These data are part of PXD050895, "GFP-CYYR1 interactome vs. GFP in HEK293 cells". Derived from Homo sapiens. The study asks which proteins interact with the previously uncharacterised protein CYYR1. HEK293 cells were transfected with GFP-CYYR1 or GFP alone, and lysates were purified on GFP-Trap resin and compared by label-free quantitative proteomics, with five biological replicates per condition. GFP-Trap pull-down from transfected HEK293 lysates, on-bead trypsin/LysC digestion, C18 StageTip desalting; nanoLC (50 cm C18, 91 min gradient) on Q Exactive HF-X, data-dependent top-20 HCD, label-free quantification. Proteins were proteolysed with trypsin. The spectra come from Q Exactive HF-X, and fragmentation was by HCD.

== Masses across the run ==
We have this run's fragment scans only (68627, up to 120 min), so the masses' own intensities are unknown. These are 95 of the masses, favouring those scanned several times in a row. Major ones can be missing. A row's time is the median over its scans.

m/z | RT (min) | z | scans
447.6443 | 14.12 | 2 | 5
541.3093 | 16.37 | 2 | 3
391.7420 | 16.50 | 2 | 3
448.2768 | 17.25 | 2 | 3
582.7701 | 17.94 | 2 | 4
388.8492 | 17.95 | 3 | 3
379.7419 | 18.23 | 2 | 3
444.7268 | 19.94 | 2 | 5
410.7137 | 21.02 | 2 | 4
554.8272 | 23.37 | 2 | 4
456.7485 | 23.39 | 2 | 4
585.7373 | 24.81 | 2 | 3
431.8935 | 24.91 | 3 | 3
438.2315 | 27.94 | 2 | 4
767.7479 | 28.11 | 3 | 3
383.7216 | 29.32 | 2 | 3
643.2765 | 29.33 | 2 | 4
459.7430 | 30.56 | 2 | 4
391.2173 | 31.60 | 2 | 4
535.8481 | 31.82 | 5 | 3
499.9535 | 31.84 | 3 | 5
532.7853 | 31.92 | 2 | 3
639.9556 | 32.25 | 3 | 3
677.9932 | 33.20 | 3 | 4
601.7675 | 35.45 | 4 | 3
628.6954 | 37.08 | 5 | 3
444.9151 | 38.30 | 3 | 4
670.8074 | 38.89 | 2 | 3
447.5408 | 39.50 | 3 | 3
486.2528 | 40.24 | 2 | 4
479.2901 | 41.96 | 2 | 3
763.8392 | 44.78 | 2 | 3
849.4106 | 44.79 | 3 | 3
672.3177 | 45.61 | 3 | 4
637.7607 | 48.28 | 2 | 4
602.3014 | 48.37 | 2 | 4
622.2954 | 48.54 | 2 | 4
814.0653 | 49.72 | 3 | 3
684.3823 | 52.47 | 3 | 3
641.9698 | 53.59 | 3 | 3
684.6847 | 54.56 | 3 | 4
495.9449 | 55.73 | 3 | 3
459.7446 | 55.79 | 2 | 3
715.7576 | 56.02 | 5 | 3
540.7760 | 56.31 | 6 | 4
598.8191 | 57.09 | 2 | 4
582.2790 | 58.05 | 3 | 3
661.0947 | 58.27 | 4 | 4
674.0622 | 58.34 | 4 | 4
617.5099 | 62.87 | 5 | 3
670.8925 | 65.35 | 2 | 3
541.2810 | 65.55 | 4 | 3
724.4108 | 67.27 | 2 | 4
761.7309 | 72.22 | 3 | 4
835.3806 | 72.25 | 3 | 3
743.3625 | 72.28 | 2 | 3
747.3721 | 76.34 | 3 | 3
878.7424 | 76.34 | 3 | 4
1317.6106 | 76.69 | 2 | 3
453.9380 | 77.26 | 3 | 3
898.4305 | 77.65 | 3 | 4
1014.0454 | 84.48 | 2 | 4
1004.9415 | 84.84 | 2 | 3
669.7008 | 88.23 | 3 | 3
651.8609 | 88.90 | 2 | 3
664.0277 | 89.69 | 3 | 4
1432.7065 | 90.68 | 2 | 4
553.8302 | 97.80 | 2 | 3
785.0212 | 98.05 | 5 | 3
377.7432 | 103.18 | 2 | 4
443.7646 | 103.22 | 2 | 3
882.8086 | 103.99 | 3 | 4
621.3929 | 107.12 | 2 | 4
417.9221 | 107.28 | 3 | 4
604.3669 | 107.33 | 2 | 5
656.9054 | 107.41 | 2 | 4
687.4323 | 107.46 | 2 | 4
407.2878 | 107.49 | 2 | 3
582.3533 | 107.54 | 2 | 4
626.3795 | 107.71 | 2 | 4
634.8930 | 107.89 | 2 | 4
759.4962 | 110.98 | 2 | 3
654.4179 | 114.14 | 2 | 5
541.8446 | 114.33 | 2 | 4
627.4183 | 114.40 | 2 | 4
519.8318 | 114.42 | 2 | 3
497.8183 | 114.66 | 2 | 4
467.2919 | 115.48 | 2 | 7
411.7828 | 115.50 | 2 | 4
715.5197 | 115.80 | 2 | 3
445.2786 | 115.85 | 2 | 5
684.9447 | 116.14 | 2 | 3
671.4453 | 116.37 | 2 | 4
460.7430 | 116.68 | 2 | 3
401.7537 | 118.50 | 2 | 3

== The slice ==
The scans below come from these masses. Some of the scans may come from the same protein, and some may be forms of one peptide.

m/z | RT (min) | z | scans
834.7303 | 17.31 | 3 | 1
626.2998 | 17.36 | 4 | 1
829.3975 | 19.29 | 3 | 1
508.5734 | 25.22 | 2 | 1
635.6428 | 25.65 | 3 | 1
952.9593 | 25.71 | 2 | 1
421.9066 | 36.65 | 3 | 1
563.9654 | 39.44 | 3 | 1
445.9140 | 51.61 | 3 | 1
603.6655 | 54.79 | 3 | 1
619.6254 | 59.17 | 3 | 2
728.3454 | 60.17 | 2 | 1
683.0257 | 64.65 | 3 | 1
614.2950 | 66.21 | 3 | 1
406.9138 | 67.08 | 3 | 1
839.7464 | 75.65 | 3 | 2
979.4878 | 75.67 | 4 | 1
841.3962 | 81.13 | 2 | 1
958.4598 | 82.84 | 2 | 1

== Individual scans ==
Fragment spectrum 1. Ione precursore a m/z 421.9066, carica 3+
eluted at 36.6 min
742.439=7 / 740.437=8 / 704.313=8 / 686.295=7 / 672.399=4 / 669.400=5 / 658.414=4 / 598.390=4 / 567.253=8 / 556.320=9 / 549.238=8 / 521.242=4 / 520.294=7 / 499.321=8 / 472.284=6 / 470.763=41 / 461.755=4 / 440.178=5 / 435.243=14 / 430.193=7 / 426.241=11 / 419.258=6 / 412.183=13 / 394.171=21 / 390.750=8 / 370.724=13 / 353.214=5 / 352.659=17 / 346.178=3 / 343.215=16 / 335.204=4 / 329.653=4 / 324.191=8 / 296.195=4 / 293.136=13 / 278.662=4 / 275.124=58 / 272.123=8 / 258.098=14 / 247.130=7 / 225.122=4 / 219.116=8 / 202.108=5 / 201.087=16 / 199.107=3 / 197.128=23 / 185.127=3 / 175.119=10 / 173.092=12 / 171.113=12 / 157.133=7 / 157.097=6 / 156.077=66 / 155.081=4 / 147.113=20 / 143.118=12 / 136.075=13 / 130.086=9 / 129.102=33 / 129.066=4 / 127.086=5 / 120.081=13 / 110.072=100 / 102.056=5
Proposed sequence: [-17.0265]-QLVAEAIHSGKK
Reliability: very high
Peak identities:
H immonium	110.07
y9++	470.76
y1-H2O	129.10
a2	197.13
y1	147.11
y8++	435.24
y7++	370.72
y8-H2O++	426.24
y5	556.32
y1-NH3	130.09
b3	324.19
internal-AEA	272.12
y7	740.44
y10++	520.29
y4	419.26
y6	669.40
E immonium	102.06
b2	225.12
y9-H2O++	461.76
a3	296.20
y5++	278.66
y6++	335.20

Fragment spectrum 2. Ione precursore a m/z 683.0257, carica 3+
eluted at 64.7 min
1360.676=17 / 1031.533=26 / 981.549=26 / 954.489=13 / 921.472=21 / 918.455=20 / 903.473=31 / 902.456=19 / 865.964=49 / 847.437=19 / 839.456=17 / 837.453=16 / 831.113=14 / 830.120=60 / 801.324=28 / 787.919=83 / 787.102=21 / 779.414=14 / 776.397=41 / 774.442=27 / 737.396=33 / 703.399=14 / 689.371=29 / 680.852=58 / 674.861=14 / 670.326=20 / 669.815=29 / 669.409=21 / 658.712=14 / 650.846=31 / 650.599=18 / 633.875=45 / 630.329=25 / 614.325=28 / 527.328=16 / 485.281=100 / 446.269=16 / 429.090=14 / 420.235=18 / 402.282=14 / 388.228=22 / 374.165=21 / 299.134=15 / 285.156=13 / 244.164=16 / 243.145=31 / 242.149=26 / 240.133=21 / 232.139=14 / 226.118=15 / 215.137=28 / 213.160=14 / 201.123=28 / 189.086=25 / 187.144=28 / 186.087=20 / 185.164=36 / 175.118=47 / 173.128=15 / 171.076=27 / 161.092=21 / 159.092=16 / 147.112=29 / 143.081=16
Proposed sequence: STQGVTLTDLQEAEKTIGR
Reliability: very high
Peak identities:
y14++	787.92
y12++	680.85
y16++	865.96
y1	175.12
y13++	737.40
y8	903.47
y7	774.44
b2-H2O	171.08
y9	1031.53
y11++	630.33
b2	189.09
a2	161.09
y17-NH3++	921.47
b4	374.17
y4	446.27
y15++	837.45
b3-H2O	299.13
y6	703.40
y14-NH3++	779.41
y2	232.14
internal-QGV	285.16

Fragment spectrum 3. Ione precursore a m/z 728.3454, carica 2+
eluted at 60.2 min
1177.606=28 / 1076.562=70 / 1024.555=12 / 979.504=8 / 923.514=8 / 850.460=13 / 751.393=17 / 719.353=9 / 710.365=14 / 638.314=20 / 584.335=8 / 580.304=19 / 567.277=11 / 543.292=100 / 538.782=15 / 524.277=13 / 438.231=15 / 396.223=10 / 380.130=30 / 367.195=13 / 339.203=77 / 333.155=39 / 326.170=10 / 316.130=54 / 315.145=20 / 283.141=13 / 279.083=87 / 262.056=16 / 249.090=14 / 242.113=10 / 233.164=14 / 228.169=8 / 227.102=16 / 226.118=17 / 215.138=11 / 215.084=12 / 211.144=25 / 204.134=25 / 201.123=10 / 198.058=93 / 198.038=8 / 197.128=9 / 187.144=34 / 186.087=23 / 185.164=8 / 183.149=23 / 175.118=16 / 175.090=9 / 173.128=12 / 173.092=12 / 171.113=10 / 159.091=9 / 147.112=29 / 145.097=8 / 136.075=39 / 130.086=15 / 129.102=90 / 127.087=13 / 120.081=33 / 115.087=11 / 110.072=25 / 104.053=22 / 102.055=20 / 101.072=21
Proposed sequence: MM[+15.9949]TPEVLAEAYGK
Reliability: high
Other contenders: M[+15.9949]MTPEVLAEAYGK [very low]
Peak identities (best match):
y1-H2O	129.10
b2	279.08
y10	1076.56
b3-CH4SO	316.13
Y immonium	136.08
b3	380.13
y1	147.11
y11	1177.61
y2	204.13
M immonium	104.05
y6	638.31
E immonium	102.06
y11-H2O++	580.30
y7	751.39
y1-NH3	130.09
y10++	538.78
y4	438.23
y3	367.20
y8	850.46
b2-CH4SO	215.08
y5	567.28
internal-PEV	326.17
y9	979.50

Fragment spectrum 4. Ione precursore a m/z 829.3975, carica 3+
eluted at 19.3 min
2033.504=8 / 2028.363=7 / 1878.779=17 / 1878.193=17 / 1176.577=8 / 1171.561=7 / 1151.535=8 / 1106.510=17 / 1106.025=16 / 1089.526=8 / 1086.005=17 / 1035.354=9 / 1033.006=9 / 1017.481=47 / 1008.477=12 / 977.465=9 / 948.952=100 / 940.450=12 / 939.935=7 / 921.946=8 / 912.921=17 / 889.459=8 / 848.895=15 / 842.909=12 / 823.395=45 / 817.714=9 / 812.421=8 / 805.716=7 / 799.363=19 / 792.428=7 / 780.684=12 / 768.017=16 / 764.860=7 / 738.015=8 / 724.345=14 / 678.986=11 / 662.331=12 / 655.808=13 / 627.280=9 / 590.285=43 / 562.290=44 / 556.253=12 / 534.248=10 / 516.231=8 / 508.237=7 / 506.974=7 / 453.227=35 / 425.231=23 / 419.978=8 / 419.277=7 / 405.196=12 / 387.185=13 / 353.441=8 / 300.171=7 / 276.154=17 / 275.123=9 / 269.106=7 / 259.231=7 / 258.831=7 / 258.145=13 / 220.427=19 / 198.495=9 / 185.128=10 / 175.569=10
Proposed sequence: ALMHHPDRHSGASAEVQKEEEK
Reliability: very high
Peak identities:
y17++	948.95
y18++	1017.48
precursor-H2O+++	823.40
a5	562.29
b5	590.29
b4	453.23
a4	425.23
b15++	799.36
y19++	1086.01
b17++	912.92
y2	276.15
y20+++	768.02
b20++	1106.03
b16++	848.90
y19+++	724.35
y2-H2O	258.15
y3-H2O	387.19
b12++	655.81
b8-H2O	940.45
y15++	842.91
y3	405.20
y18-H2O++	1008.48
y5	662.33
y4	534.25
b2	185.13
internal-HH	275.12
y10	1176.58
y20++	1151.54
y9	1089.53
y4-H2O	516.23
y7	889.46
y17-H2O++	939.94
internal-MH	269.11
y14++	764.86
y21+++	805.72

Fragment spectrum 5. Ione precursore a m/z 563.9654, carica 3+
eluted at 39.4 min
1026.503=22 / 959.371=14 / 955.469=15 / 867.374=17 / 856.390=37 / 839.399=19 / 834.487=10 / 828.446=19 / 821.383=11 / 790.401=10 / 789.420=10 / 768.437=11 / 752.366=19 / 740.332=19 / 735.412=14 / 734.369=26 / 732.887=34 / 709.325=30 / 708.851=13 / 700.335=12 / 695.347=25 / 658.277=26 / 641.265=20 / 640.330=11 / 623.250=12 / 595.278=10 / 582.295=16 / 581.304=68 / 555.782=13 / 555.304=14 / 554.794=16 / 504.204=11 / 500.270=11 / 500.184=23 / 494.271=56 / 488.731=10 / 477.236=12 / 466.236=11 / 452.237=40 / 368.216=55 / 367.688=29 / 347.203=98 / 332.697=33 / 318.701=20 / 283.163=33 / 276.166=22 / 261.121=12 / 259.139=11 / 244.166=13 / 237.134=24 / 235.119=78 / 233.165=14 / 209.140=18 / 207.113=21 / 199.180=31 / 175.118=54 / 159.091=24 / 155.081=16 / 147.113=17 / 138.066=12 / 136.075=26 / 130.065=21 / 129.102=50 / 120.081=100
Proposed sequence: SRAHLVAVFNEYQR
Reliability: very high
Peak identities:
F immonium	120.08
b7++	368.22
y1	175.12
b4	452.24
y6	856.39
b6++	332.70
b5++	283.16
y5	709.33
Y immonium	136.08
y8	1026.50
y7	955.47
b7	735.41
y3	466.24
y4	595.28
b8	834.49
Probably co-isolated: HPGSFDVVHVKDANGNSFATR, 4+, precursor 564.53. Ions: b2 235.12, y2 276.17, y3 347.20, y4 494.27, y5 581.30, b6 641.27, y6 695.35, b7 740.33, y7 752.37, b8 839.40

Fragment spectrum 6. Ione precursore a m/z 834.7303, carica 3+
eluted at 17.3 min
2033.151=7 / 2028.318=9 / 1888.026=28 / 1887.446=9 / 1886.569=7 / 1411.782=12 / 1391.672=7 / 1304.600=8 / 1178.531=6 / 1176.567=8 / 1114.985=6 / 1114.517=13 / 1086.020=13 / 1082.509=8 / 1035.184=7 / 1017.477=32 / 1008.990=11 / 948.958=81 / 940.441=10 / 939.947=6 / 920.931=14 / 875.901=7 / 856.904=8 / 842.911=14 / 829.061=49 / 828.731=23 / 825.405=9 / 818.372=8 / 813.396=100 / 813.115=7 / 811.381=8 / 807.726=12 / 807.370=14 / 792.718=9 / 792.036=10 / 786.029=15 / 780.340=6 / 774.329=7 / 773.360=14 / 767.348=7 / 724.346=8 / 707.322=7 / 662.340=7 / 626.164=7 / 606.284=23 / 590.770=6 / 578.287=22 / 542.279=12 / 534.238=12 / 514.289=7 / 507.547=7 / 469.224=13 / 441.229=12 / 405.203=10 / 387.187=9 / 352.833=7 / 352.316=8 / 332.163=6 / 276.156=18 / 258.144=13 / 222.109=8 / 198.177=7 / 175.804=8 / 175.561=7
Against scan 4, this peptide measures about 16.00 Da heavier. The peaks in common include scan 4's y4, y5, y10, y15++, y17++, y18++, y19++ and y19+++. Moved by the same mass, divided by the ion's charge: scan 4's b4 to 469.22, b5 to 606.28, b15++ to 807.37, b16++ to 856.90, b17++ to 920.93.
Proposed sequence: ALM[+15.9949]HHPDRHSGASAEVQKEEEK
Reliability: very high
Peak identities:
precursor-CH4SO+++	813.40
y17++	948.96
precursor-NH3+++	829.06
y18++	1017.48
b5	606.28
precursor-H2O+++	828.73
a5	578.29
y2	276.16
y15++	842.91
y6-NH3	773.36
b17++	920.93
b15++	807.37
b4	469.22
y2-H2O	258.14
y19++	1086.02
a4	441.23
y4	534.24
y18-NH3++	1008.99
y17-NH3++	940.44
y3	405.20
y3-H2O	387.19
y10	1176.57
y19+++	724.35
b7	818.37
b16++	856.90
b13++	707.32
y13	1391.67
y5	662.34
b3	332.16
b21++	1178.53
y17-H2O++	939.95
b10-H2O++	590.77

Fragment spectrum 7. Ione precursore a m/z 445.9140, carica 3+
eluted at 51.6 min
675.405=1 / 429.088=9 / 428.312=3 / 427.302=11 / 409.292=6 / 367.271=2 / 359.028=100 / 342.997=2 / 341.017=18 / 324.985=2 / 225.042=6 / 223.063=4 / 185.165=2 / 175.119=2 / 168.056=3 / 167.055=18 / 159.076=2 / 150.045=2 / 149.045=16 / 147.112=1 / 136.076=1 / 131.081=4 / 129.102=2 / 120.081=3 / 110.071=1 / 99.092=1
Proposed sequence: SANFLQHLLHR
Reliability: high
Peak identities:
a2	131.08
F immonium	120.08
y1	175.12
b2	159.08
H immonium	110.07
y5	675.41

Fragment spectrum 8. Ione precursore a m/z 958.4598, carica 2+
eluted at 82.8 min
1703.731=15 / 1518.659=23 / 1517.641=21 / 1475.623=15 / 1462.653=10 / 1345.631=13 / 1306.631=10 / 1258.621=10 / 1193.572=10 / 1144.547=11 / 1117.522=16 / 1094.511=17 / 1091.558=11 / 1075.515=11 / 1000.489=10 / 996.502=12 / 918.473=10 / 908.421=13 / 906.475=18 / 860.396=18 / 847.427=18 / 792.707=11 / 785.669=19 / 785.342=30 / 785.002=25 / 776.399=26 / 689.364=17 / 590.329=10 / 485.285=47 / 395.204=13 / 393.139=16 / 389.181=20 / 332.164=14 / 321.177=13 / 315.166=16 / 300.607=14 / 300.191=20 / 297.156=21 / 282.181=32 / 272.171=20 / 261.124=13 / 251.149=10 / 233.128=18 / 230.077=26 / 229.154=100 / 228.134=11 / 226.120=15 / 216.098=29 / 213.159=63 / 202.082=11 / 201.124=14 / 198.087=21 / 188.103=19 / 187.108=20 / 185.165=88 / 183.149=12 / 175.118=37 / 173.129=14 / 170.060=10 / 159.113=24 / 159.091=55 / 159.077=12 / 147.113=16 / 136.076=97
Proposed sequence: IVSVGDDQEIHIYDCPI
Reliability: very high
Peak identities:
y2	229.15
Y immonium	136.08
a2	185.17
b2	213.16
b3-H2O	282.18
b3	300.19
y7	860.40
y3	332.16
b11	1193.57

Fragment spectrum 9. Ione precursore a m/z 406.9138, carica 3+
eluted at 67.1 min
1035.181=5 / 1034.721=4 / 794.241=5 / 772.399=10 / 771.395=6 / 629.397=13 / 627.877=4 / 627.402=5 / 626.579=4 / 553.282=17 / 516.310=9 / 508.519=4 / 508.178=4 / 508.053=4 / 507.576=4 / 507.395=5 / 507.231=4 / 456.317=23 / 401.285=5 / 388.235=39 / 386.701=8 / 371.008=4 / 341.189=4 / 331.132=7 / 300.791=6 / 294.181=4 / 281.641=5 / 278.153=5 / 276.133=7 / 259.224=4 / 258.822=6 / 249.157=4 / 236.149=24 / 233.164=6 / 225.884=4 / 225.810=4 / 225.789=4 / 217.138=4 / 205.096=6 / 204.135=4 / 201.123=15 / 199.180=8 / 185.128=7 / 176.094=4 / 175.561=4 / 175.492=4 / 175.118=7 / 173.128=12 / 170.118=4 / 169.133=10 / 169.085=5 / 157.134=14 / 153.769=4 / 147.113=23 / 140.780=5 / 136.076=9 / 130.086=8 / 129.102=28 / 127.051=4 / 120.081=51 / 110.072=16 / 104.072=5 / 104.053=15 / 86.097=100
Proposed sequence: KLTLPLFGAMK
Reliability: low
Peak identities:
L/I immonium	86.10
F immonium	120.08
y1-H2O	129.10
y1	147.11
b4	456.32
y5	553.28
M immonium	104.05
y1-NH3	130.09
internal-FGA	276.13
y2	278.15

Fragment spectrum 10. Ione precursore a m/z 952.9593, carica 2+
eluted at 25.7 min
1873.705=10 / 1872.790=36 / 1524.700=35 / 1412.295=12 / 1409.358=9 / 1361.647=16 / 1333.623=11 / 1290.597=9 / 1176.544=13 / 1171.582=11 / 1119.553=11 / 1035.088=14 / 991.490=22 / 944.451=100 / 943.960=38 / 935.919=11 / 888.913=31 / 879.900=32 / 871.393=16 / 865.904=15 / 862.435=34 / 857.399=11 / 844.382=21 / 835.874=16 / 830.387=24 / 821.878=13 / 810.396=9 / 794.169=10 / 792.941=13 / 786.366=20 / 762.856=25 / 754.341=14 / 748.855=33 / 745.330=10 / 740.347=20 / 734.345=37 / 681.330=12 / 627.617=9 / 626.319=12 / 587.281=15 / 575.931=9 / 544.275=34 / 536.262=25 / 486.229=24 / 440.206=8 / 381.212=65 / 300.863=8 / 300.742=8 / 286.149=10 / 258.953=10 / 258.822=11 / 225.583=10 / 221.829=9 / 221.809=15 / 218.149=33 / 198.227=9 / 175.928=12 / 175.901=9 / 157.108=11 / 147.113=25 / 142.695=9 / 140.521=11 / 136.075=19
Proposed sequence: REAETFKEQGNAYYAK
Reliability: very high
Peak identities:
precursor-NH3++	944.45
y3	381.21
precursor-H2O++	943.96
b6	734.35
b13	1524.70
y4	544.28
b7	862.44
y2	218.15
b15++	879.90
b13++	762.86
y1	147.11
b4	486.23
b8	991.49
b14++	844.38
y7	786.37
Y immonium	136.08
b14-NH3++	835.87
b12	1361.65
b15-NH3++	871.39
y15-H2O++	865.90
b5	587.28
b13-NH3++	754.34
b10	1176.54
b12++	681.33
b9	1119.55
y10	1171.58
b2	286.15
y14++	810.40
b11	1290.60

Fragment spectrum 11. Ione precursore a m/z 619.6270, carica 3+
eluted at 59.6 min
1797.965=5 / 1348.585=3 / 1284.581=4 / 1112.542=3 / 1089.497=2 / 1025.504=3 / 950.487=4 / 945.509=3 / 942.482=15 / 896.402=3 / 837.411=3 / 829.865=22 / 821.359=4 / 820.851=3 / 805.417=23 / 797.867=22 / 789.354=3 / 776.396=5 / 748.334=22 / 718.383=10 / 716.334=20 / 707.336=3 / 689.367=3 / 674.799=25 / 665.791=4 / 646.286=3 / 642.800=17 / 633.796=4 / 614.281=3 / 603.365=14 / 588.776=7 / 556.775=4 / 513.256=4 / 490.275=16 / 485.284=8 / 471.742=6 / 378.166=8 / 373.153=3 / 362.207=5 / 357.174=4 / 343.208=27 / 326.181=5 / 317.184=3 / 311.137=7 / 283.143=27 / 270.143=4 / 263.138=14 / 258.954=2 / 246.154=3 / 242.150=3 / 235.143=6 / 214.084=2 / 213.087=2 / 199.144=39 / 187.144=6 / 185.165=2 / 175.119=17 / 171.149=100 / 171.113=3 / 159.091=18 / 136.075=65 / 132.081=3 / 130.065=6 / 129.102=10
Proposed sequence: VVYFGDSM[+15.9949]HSDIFPAR
Reliability: very high
Peak identities:
a2	171.15
Y immonium	136.08
b2	199.14
internal-YF-CO	283.14
y3	343.21
y12++	674.80
y7	805.42
y13++	748.33
y14-CH4SO++	797.87
y14++	829.87
y13-CH4SO++	716.33
y1	175.12
y12-CH4SO++	642.80
y4	490.28
y8	942.48
internal-VY	263.14
y5	603.37
y6	718.38
internal-YF	311.14
y10++	588.78
internal-VY-CO	235.14
y8++	471.74
y3-NH3	326.18
b3	362.21
y10-CH4SO++	556.78
y12-H2O++	665.79
y14-NH3++	821.36
y11++	646.29
y14-H2O++	820.85
y12	1348.59
y10-CH4SO	1112.54
y2	246.15

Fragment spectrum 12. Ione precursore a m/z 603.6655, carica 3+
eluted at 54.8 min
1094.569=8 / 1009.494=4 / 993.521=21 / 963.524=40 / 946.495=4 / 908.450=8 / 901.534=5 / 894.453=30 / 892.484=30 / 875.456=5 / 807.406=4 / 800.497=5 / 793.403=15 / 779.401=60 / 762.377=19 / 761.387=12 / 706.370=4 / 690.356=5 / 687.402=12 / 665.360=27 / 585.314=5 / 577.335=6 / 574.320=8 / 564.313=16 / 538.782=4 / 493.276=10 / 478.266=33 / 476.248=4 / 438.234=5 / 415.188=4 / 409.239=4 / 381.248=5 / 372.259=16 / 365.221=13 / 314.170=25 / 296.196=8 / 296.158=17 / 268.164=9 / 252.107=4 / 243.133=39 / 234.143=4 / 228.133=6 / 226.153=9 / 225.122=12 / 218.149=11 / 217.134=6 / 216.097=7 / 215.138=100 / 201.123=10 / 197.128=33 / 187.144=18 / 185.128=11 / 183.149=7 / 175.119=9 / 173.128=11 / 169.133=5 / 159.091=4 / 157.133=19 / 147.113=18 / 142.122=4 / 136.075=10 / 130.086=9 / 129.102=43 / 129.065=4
Proposed sequence: FKEVGEAFTILSDPKK
Reliability: high
Peak identities:
y1-H2O	129.10
y1	147.11
y3	372.26
b7	761.39
y6	687.40
y1-NH3	130.09
b8	908.45
y5	574.32
y7	800.50
y8	901.53
b9	1009.49

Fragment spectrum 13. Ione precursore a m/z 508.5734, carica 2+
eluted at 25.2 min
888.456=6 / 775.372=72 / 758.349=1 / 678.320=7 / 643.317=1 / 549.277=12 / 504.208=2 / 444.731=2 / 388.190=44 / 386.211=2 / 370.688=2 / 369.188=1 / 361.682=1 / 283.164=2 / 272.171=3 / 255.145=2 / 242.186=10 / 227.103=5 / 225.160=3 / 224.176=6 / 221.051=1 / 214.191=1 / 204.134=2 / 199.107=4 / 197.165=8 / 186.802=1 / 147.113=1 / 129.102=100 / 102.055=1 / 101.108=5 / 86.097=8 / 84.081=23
Proposed sequence: not identified

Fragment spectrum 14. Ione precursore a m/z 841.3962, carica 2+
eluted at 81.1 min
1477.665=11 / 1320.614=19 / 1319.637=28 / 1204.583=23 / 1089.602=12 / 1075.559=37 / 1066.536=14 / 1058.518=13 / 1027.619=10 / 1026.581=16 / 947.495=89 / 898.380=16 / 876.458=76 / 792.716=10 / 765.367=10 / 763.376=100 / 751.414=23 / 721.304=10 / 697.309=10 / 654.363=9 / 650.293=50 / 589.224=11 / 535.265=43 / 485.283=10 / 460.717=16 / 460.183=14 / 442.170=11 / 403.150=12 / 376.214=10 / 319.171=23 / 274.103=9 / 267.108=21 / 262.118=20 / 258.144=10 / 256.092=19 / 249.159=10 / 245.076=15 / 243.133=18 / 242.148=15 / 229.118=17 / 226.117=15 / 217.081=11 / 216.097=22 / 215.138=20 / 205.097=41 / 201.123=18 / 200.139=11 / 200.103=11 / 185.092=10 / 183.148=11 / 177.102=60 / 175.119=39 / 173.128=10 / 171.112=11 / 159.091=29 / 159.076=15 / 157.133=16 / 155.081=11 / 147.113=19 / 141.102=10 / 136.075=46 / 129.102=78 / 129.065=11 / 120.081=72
Proposed sequence: GFGTDEQAIIDCLGSR
Reliability: very high
Peak identities:
y7	763.38
y9	947.50
y8	876.46
F immonium	120.08
a2	177.10
y6	650.29
y5	535.27
b2	205.10
y1	175.12
y10	1075.56
y12	1319.64
y11	1204.58
y3	319.17
b3	262.12
internal-GTD-H2O	256.09
internal-ID-CO	201.12
internal-ID	229.12
internal-GT	159.08
internal-DE	245.08
b5-H2O	460.18
y10-NH3	1058.52
internal-TD	217.08
b6-H2O	589.22
internal-LG	171.11
internal-QA	200.10
internal-LGS	258.14
internal-GTD	274.10

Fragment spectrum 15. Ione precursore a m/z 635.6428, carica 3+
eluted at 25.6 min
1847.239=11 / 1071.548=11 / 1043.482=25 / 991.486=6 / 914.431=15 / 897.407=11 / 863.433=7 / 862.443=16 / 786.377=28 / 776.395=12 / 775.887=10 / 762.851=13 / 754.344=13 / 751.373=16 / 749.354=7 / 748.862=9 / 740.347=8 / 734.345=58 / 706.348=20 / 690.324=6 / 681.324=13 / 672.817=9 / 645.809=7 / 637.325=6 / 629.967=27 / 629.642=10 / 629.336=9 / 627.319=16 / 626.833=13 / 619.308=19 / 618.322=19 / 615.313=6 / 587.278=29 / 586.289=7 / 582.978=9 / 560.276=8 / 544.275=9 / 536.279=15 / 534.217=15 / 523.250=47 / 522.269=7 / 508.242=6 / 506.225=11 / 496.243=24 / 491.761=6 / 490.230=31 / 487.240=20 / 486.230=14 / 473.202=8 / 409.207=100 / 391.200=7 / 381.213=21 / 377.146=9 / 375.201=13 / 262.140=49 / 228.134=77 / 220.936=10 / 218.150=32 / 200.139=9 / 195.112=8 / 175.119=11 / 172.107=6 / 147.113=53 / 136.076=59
The same neutral mass as scan 10, in a different charge state and at about the same time. Shared peaks include that scan's b8, b12++, b13++, y1, y2, y3, y4 and y7.
Proposed sequence: REAETFKEQGNAYYAK
Reliability: very high
Peak identities:
Y immonium	136.08
b6	734.35
y1	147.11
y2	218.15
b5	587.28
y7	786.38
precursor-NH3+++	629.97
y9	1043.48
b8++	496.24
y3	381.21
b8-H2O++	487.24
a6	706.35
b7	862.44
y8	914.43
b4	486.23
b13++	762.85
b12++	681.32
b13-NH3++	754.34
y8-NH3	897.41
precursor-H2O+++	629.64
y2-H2O	200.14
y4	544.28
b12-NH3++	672.82
b9++	560.28
b11++	645.81
y10++	586.29
y5	615.31
b8	991.49

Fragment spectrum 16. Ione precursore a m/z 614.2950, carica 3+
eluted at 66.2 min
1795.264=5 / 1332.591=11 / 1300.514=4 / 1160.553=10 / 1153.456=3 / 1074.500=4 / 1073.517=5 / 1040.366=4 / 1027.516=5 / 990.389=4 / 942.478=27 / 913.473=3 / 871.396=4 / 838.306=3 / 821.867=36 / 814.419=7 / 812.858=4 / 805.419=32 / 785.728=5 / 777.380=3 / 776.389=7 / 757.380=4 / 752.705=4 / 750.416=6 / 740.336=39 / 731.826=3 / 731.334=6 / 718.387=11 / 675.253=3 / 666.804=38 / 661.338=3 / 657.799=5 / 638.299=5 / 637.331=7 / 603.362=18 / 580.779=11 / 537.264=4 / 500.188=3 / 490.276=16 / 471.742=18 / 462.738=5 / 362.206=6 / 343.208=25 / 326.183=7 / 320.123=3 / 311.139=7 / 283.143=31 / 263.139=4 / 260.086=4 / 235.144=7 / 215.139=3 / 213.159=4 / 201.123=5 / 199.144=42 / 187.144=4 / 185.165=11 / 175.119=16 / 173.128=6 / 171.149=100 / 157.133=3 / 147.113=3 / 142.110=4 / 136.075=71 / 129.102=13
Relative to scan 11, this peptide measures about 16.00 Da lighter. Recurring here: scan 11's y1, y3, y4, y5, y6, y7, y8 and y8++. Moved by the same mass, divided by the ion's charge: scan 11's y10++ to 580.78, y12 to 1332.59, y12++ to 666.80, y13++ to 740.34, y14++ to 821.87.
Proposed sequence: VVYFGDSMHSDIFPAR
Reliability: very high
Peak identities:
a2	171.15
Y immonium	136.08
b2	199.14
y13++	740.34
y12++	666.80
y14++	821.87
y7	805.42
internal-YF-CO	283.14
y8	942.48
y3	343.21
y8++	471.74
y5	603.36
y1	175.12
y4	490.28
y12	1332.59
y6	718.39
y10++	580.78
y10	1160.55
y3-NH3	326.18
internal-VY-CO	235.14
internal-YF	311.14
b3	362.21
y13-H2O++	731.33
y8-H2O++	462.74
y12-H2O++	657.80
y9	1073.52
y15++	871.40
internal-GDS	260.09
y9++	537.26
y14-H2O++	812.86
internal-VY	263.14
internal-FGD	320.12
y13-NH3++	731.83
Probably co-isolated: VTNYIFDSLR, 2+, precursor 614.32. Ions: b2 201.12, y5 637.33, y6 750.42, y7 913.47, y8 1027.52

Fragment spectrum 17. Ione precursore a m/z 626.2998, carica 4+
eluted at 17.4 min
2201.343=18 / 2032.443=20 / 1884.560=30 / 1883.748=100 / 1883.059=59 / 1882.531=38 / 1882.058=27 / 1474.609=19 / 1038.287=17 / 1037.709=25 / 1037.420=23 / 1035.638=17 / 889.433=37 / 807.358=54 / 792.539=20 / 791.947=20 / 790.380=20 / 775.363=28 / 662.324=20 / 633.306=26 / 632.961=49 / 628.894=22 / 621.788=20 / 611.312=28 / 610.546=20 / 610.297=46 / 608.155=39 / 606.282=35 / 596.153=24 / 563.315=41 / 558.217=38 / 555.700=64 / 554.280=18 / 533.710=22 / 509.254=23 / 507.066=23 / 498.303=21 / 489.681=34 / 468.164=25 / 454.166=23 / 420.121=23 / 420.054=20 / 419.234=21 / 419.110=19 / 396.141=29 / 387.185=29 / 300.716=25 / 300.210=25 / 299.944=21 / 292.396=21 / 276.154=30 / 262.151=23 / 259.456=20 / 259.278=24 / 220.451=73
Same neutral mass as scan 6, in a different charge state and at about the same time. Recurring here: that scan's b5, b15++ and y2.
Proposed sequence: ALM[+15.9949]HHPDRHSGASAEVQKEEEK
Reliability: low
Peak identities:
b15++	807.36
y17+++	632.96
precursor-CH4SO++++	610.30
b5	606.28
y2	276.15
y3-H2O	387.19
precursor-H2O++++	621.79
y6	790.38
y5	662.32
precursor-CH4SO++++ isotope	610.55

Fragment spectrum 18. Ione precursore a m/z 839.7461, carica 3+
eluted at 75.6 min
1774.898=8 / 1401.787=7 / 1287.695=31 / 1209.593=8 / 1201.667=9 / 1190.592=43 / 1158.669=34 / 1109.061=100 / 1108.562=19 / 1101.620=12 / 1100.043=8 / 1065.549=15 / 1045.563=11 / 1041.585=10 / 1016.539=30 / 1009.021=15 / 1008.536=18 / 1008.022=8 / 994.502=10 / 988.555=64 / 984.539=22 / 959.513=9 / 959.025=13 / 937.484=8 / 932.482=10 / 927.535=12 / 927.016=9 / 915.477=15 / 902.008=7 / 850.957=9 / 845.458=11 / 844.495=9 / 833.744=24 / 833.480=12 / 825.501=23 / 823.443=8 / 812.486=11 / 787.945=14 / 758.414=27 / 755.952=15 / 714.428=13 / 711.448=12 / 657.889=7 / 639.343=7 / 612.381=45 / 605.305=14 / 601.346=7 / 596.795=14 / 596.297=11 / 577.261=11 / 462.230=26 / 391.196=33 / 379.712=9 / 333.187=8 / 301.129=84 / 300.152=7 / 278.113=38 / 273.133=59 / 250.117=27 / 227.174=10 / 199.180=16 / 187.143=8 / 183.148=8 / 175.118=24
Proposed sequence: HYSNWETVLILEELRGDEGTR
Reliability: very high
Peak identities:
y19++	1109.06
b2	301.13
a2	273.13
y20++	1190.59
y4	462.23
y1	175.12
precursor-H2O+++	833.74
y17++	1008.54
y18++	1065.55
y16++	915.48
y5	577.26
y15++	850.96
y19-H2O++	1100.04
y3	333.19

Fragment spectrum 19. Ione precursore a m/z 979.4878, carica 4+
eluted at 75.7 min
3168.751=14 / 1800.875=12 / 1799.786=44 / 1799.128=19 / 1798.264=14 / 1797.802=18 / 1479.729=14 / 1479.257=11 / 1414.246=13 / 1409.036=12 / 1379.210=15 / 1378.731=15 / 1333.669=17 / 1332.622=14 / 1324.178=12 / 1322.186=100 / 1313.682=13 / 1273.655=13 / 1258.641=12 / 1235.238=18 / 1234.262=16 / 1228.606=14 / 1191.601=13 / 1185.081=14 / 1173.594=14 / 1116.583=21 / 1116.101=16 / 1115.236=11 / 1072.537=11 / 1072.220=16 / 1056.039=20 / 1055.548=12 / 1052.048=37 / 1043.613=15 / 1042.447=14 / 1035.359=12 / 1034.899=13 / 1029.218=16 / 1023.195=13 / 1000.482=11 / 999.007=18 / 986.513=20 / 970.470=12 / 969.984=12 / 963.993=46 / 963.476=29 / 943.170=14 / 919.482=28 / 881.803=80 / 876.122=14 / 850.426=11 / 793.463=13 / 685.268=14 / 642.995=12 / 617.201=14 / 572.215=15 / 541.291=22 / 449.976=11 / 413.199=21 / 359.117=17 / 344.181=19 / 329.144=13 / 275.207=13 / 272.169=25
Proposed sequence: TLENDEEQEALPSLDKPGWYSQGNAVHLYELLKK
Reliability: high
Peak identities:
y23++	1322.19
y23+++	881.80
y18++	1052.05
y24+++	919.48
internal-PSLDK	541.29
internal-PSLD	413.20
b3	344.18
internal-END	359.12
y32+++	1234.26
y19++	1116.10
y24++	1378.73
y8	1043.61
y25+++	943.17
b6-NH3	685.27
y20++	1173.59
internal-QEA	329.14
y23-NH3++	1313.68
y25++	1414.25
y2	275.21
y6	793.46
y22++	1273.66

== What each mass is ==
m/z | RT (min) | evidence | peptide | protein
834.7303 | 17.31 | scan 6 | ALM[+15.9949]HHPDRHSGASAEVQKEEEK | DNAJC7
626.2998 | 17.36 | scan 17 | ALM[+15.9949]HHPDRHSGASAEVQKEEEK (uncertain) | DNAJC7, if the peptide is right
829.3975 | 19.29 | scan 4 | ALMHHPDRHSGASAEVQKEEEK | DNAJC7
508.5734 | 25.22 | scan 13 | unlabelled | -
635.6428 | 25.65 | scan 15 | REAETFKEQGNAYYAK | DNAJC7
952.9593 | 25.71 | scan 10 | REAETFKEQGNAYYAK | DNAJC7
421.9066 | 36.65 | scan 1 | [-17.0265]-QLVAEAIHSGKK | SLC4A1AP
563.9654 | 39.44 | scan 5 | SRAHLVAVFNEYQR | ANXA11
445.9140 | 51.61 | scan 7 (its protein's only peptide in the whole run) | SANFLQHLLHR | RNF166 (rests on one peptide)
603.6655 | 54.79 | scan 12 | FKEVGEAFTILSDPKK | DNAJC7
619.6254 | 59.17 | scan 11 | VVYFGDSM[+15.9949]HSDIFPAR | NT5DC1
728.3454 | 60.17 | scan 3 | MM[+15.9949]TPEVLAEAYGK (site uncertain) | NT5DC1
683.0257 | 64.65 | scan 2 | STQGVTLTDLQEAEKTIGR | PPP1R12A
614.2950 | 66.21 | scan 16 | VVYFGDSMHSDIFPAR | NT5DC1
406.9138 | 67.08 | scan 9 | KLTLPLFGAMK (uncertain) | SLC4A1AP, if the peptide is right
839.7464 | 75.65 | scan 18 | HYSNWETVLILEELRGDEGTR | NT5DC1
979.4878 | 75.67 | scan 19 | TLENDEEQEALPSLDKPGWYSQGNAVHLYELLKK | NT5DC1
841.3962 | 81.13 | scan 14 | GFGTDEQAIIDCLGSR | ANXA11
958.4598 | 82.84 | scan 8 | IVSVGDDQEIHIYDCPI | SKIC8

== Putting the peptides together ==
- Scans 3, 11, 16, 18 and 19: 4 peptides of 5'-nucleotidase domain-containing protein 1 (NT5DC1, Q5TFE4). These scans cover residues 93-105, 266-299 and 308-344 of its 455 residues.
- Scans 4, 6, 10, 12 and 15: 3 peptides of DnaJ homolog subfamily C member 7 (DNAJC7, Q99615). These scans cover residues 26-41, 405-426 and 428-443 of its 494 residues. Scan 17 may belong here too.
- Scans 5 and 14: 2 peptides of Annexin A11 (ANXA11, P50995). These scans cover residues 215-230 and 387-400 of its 505 residues.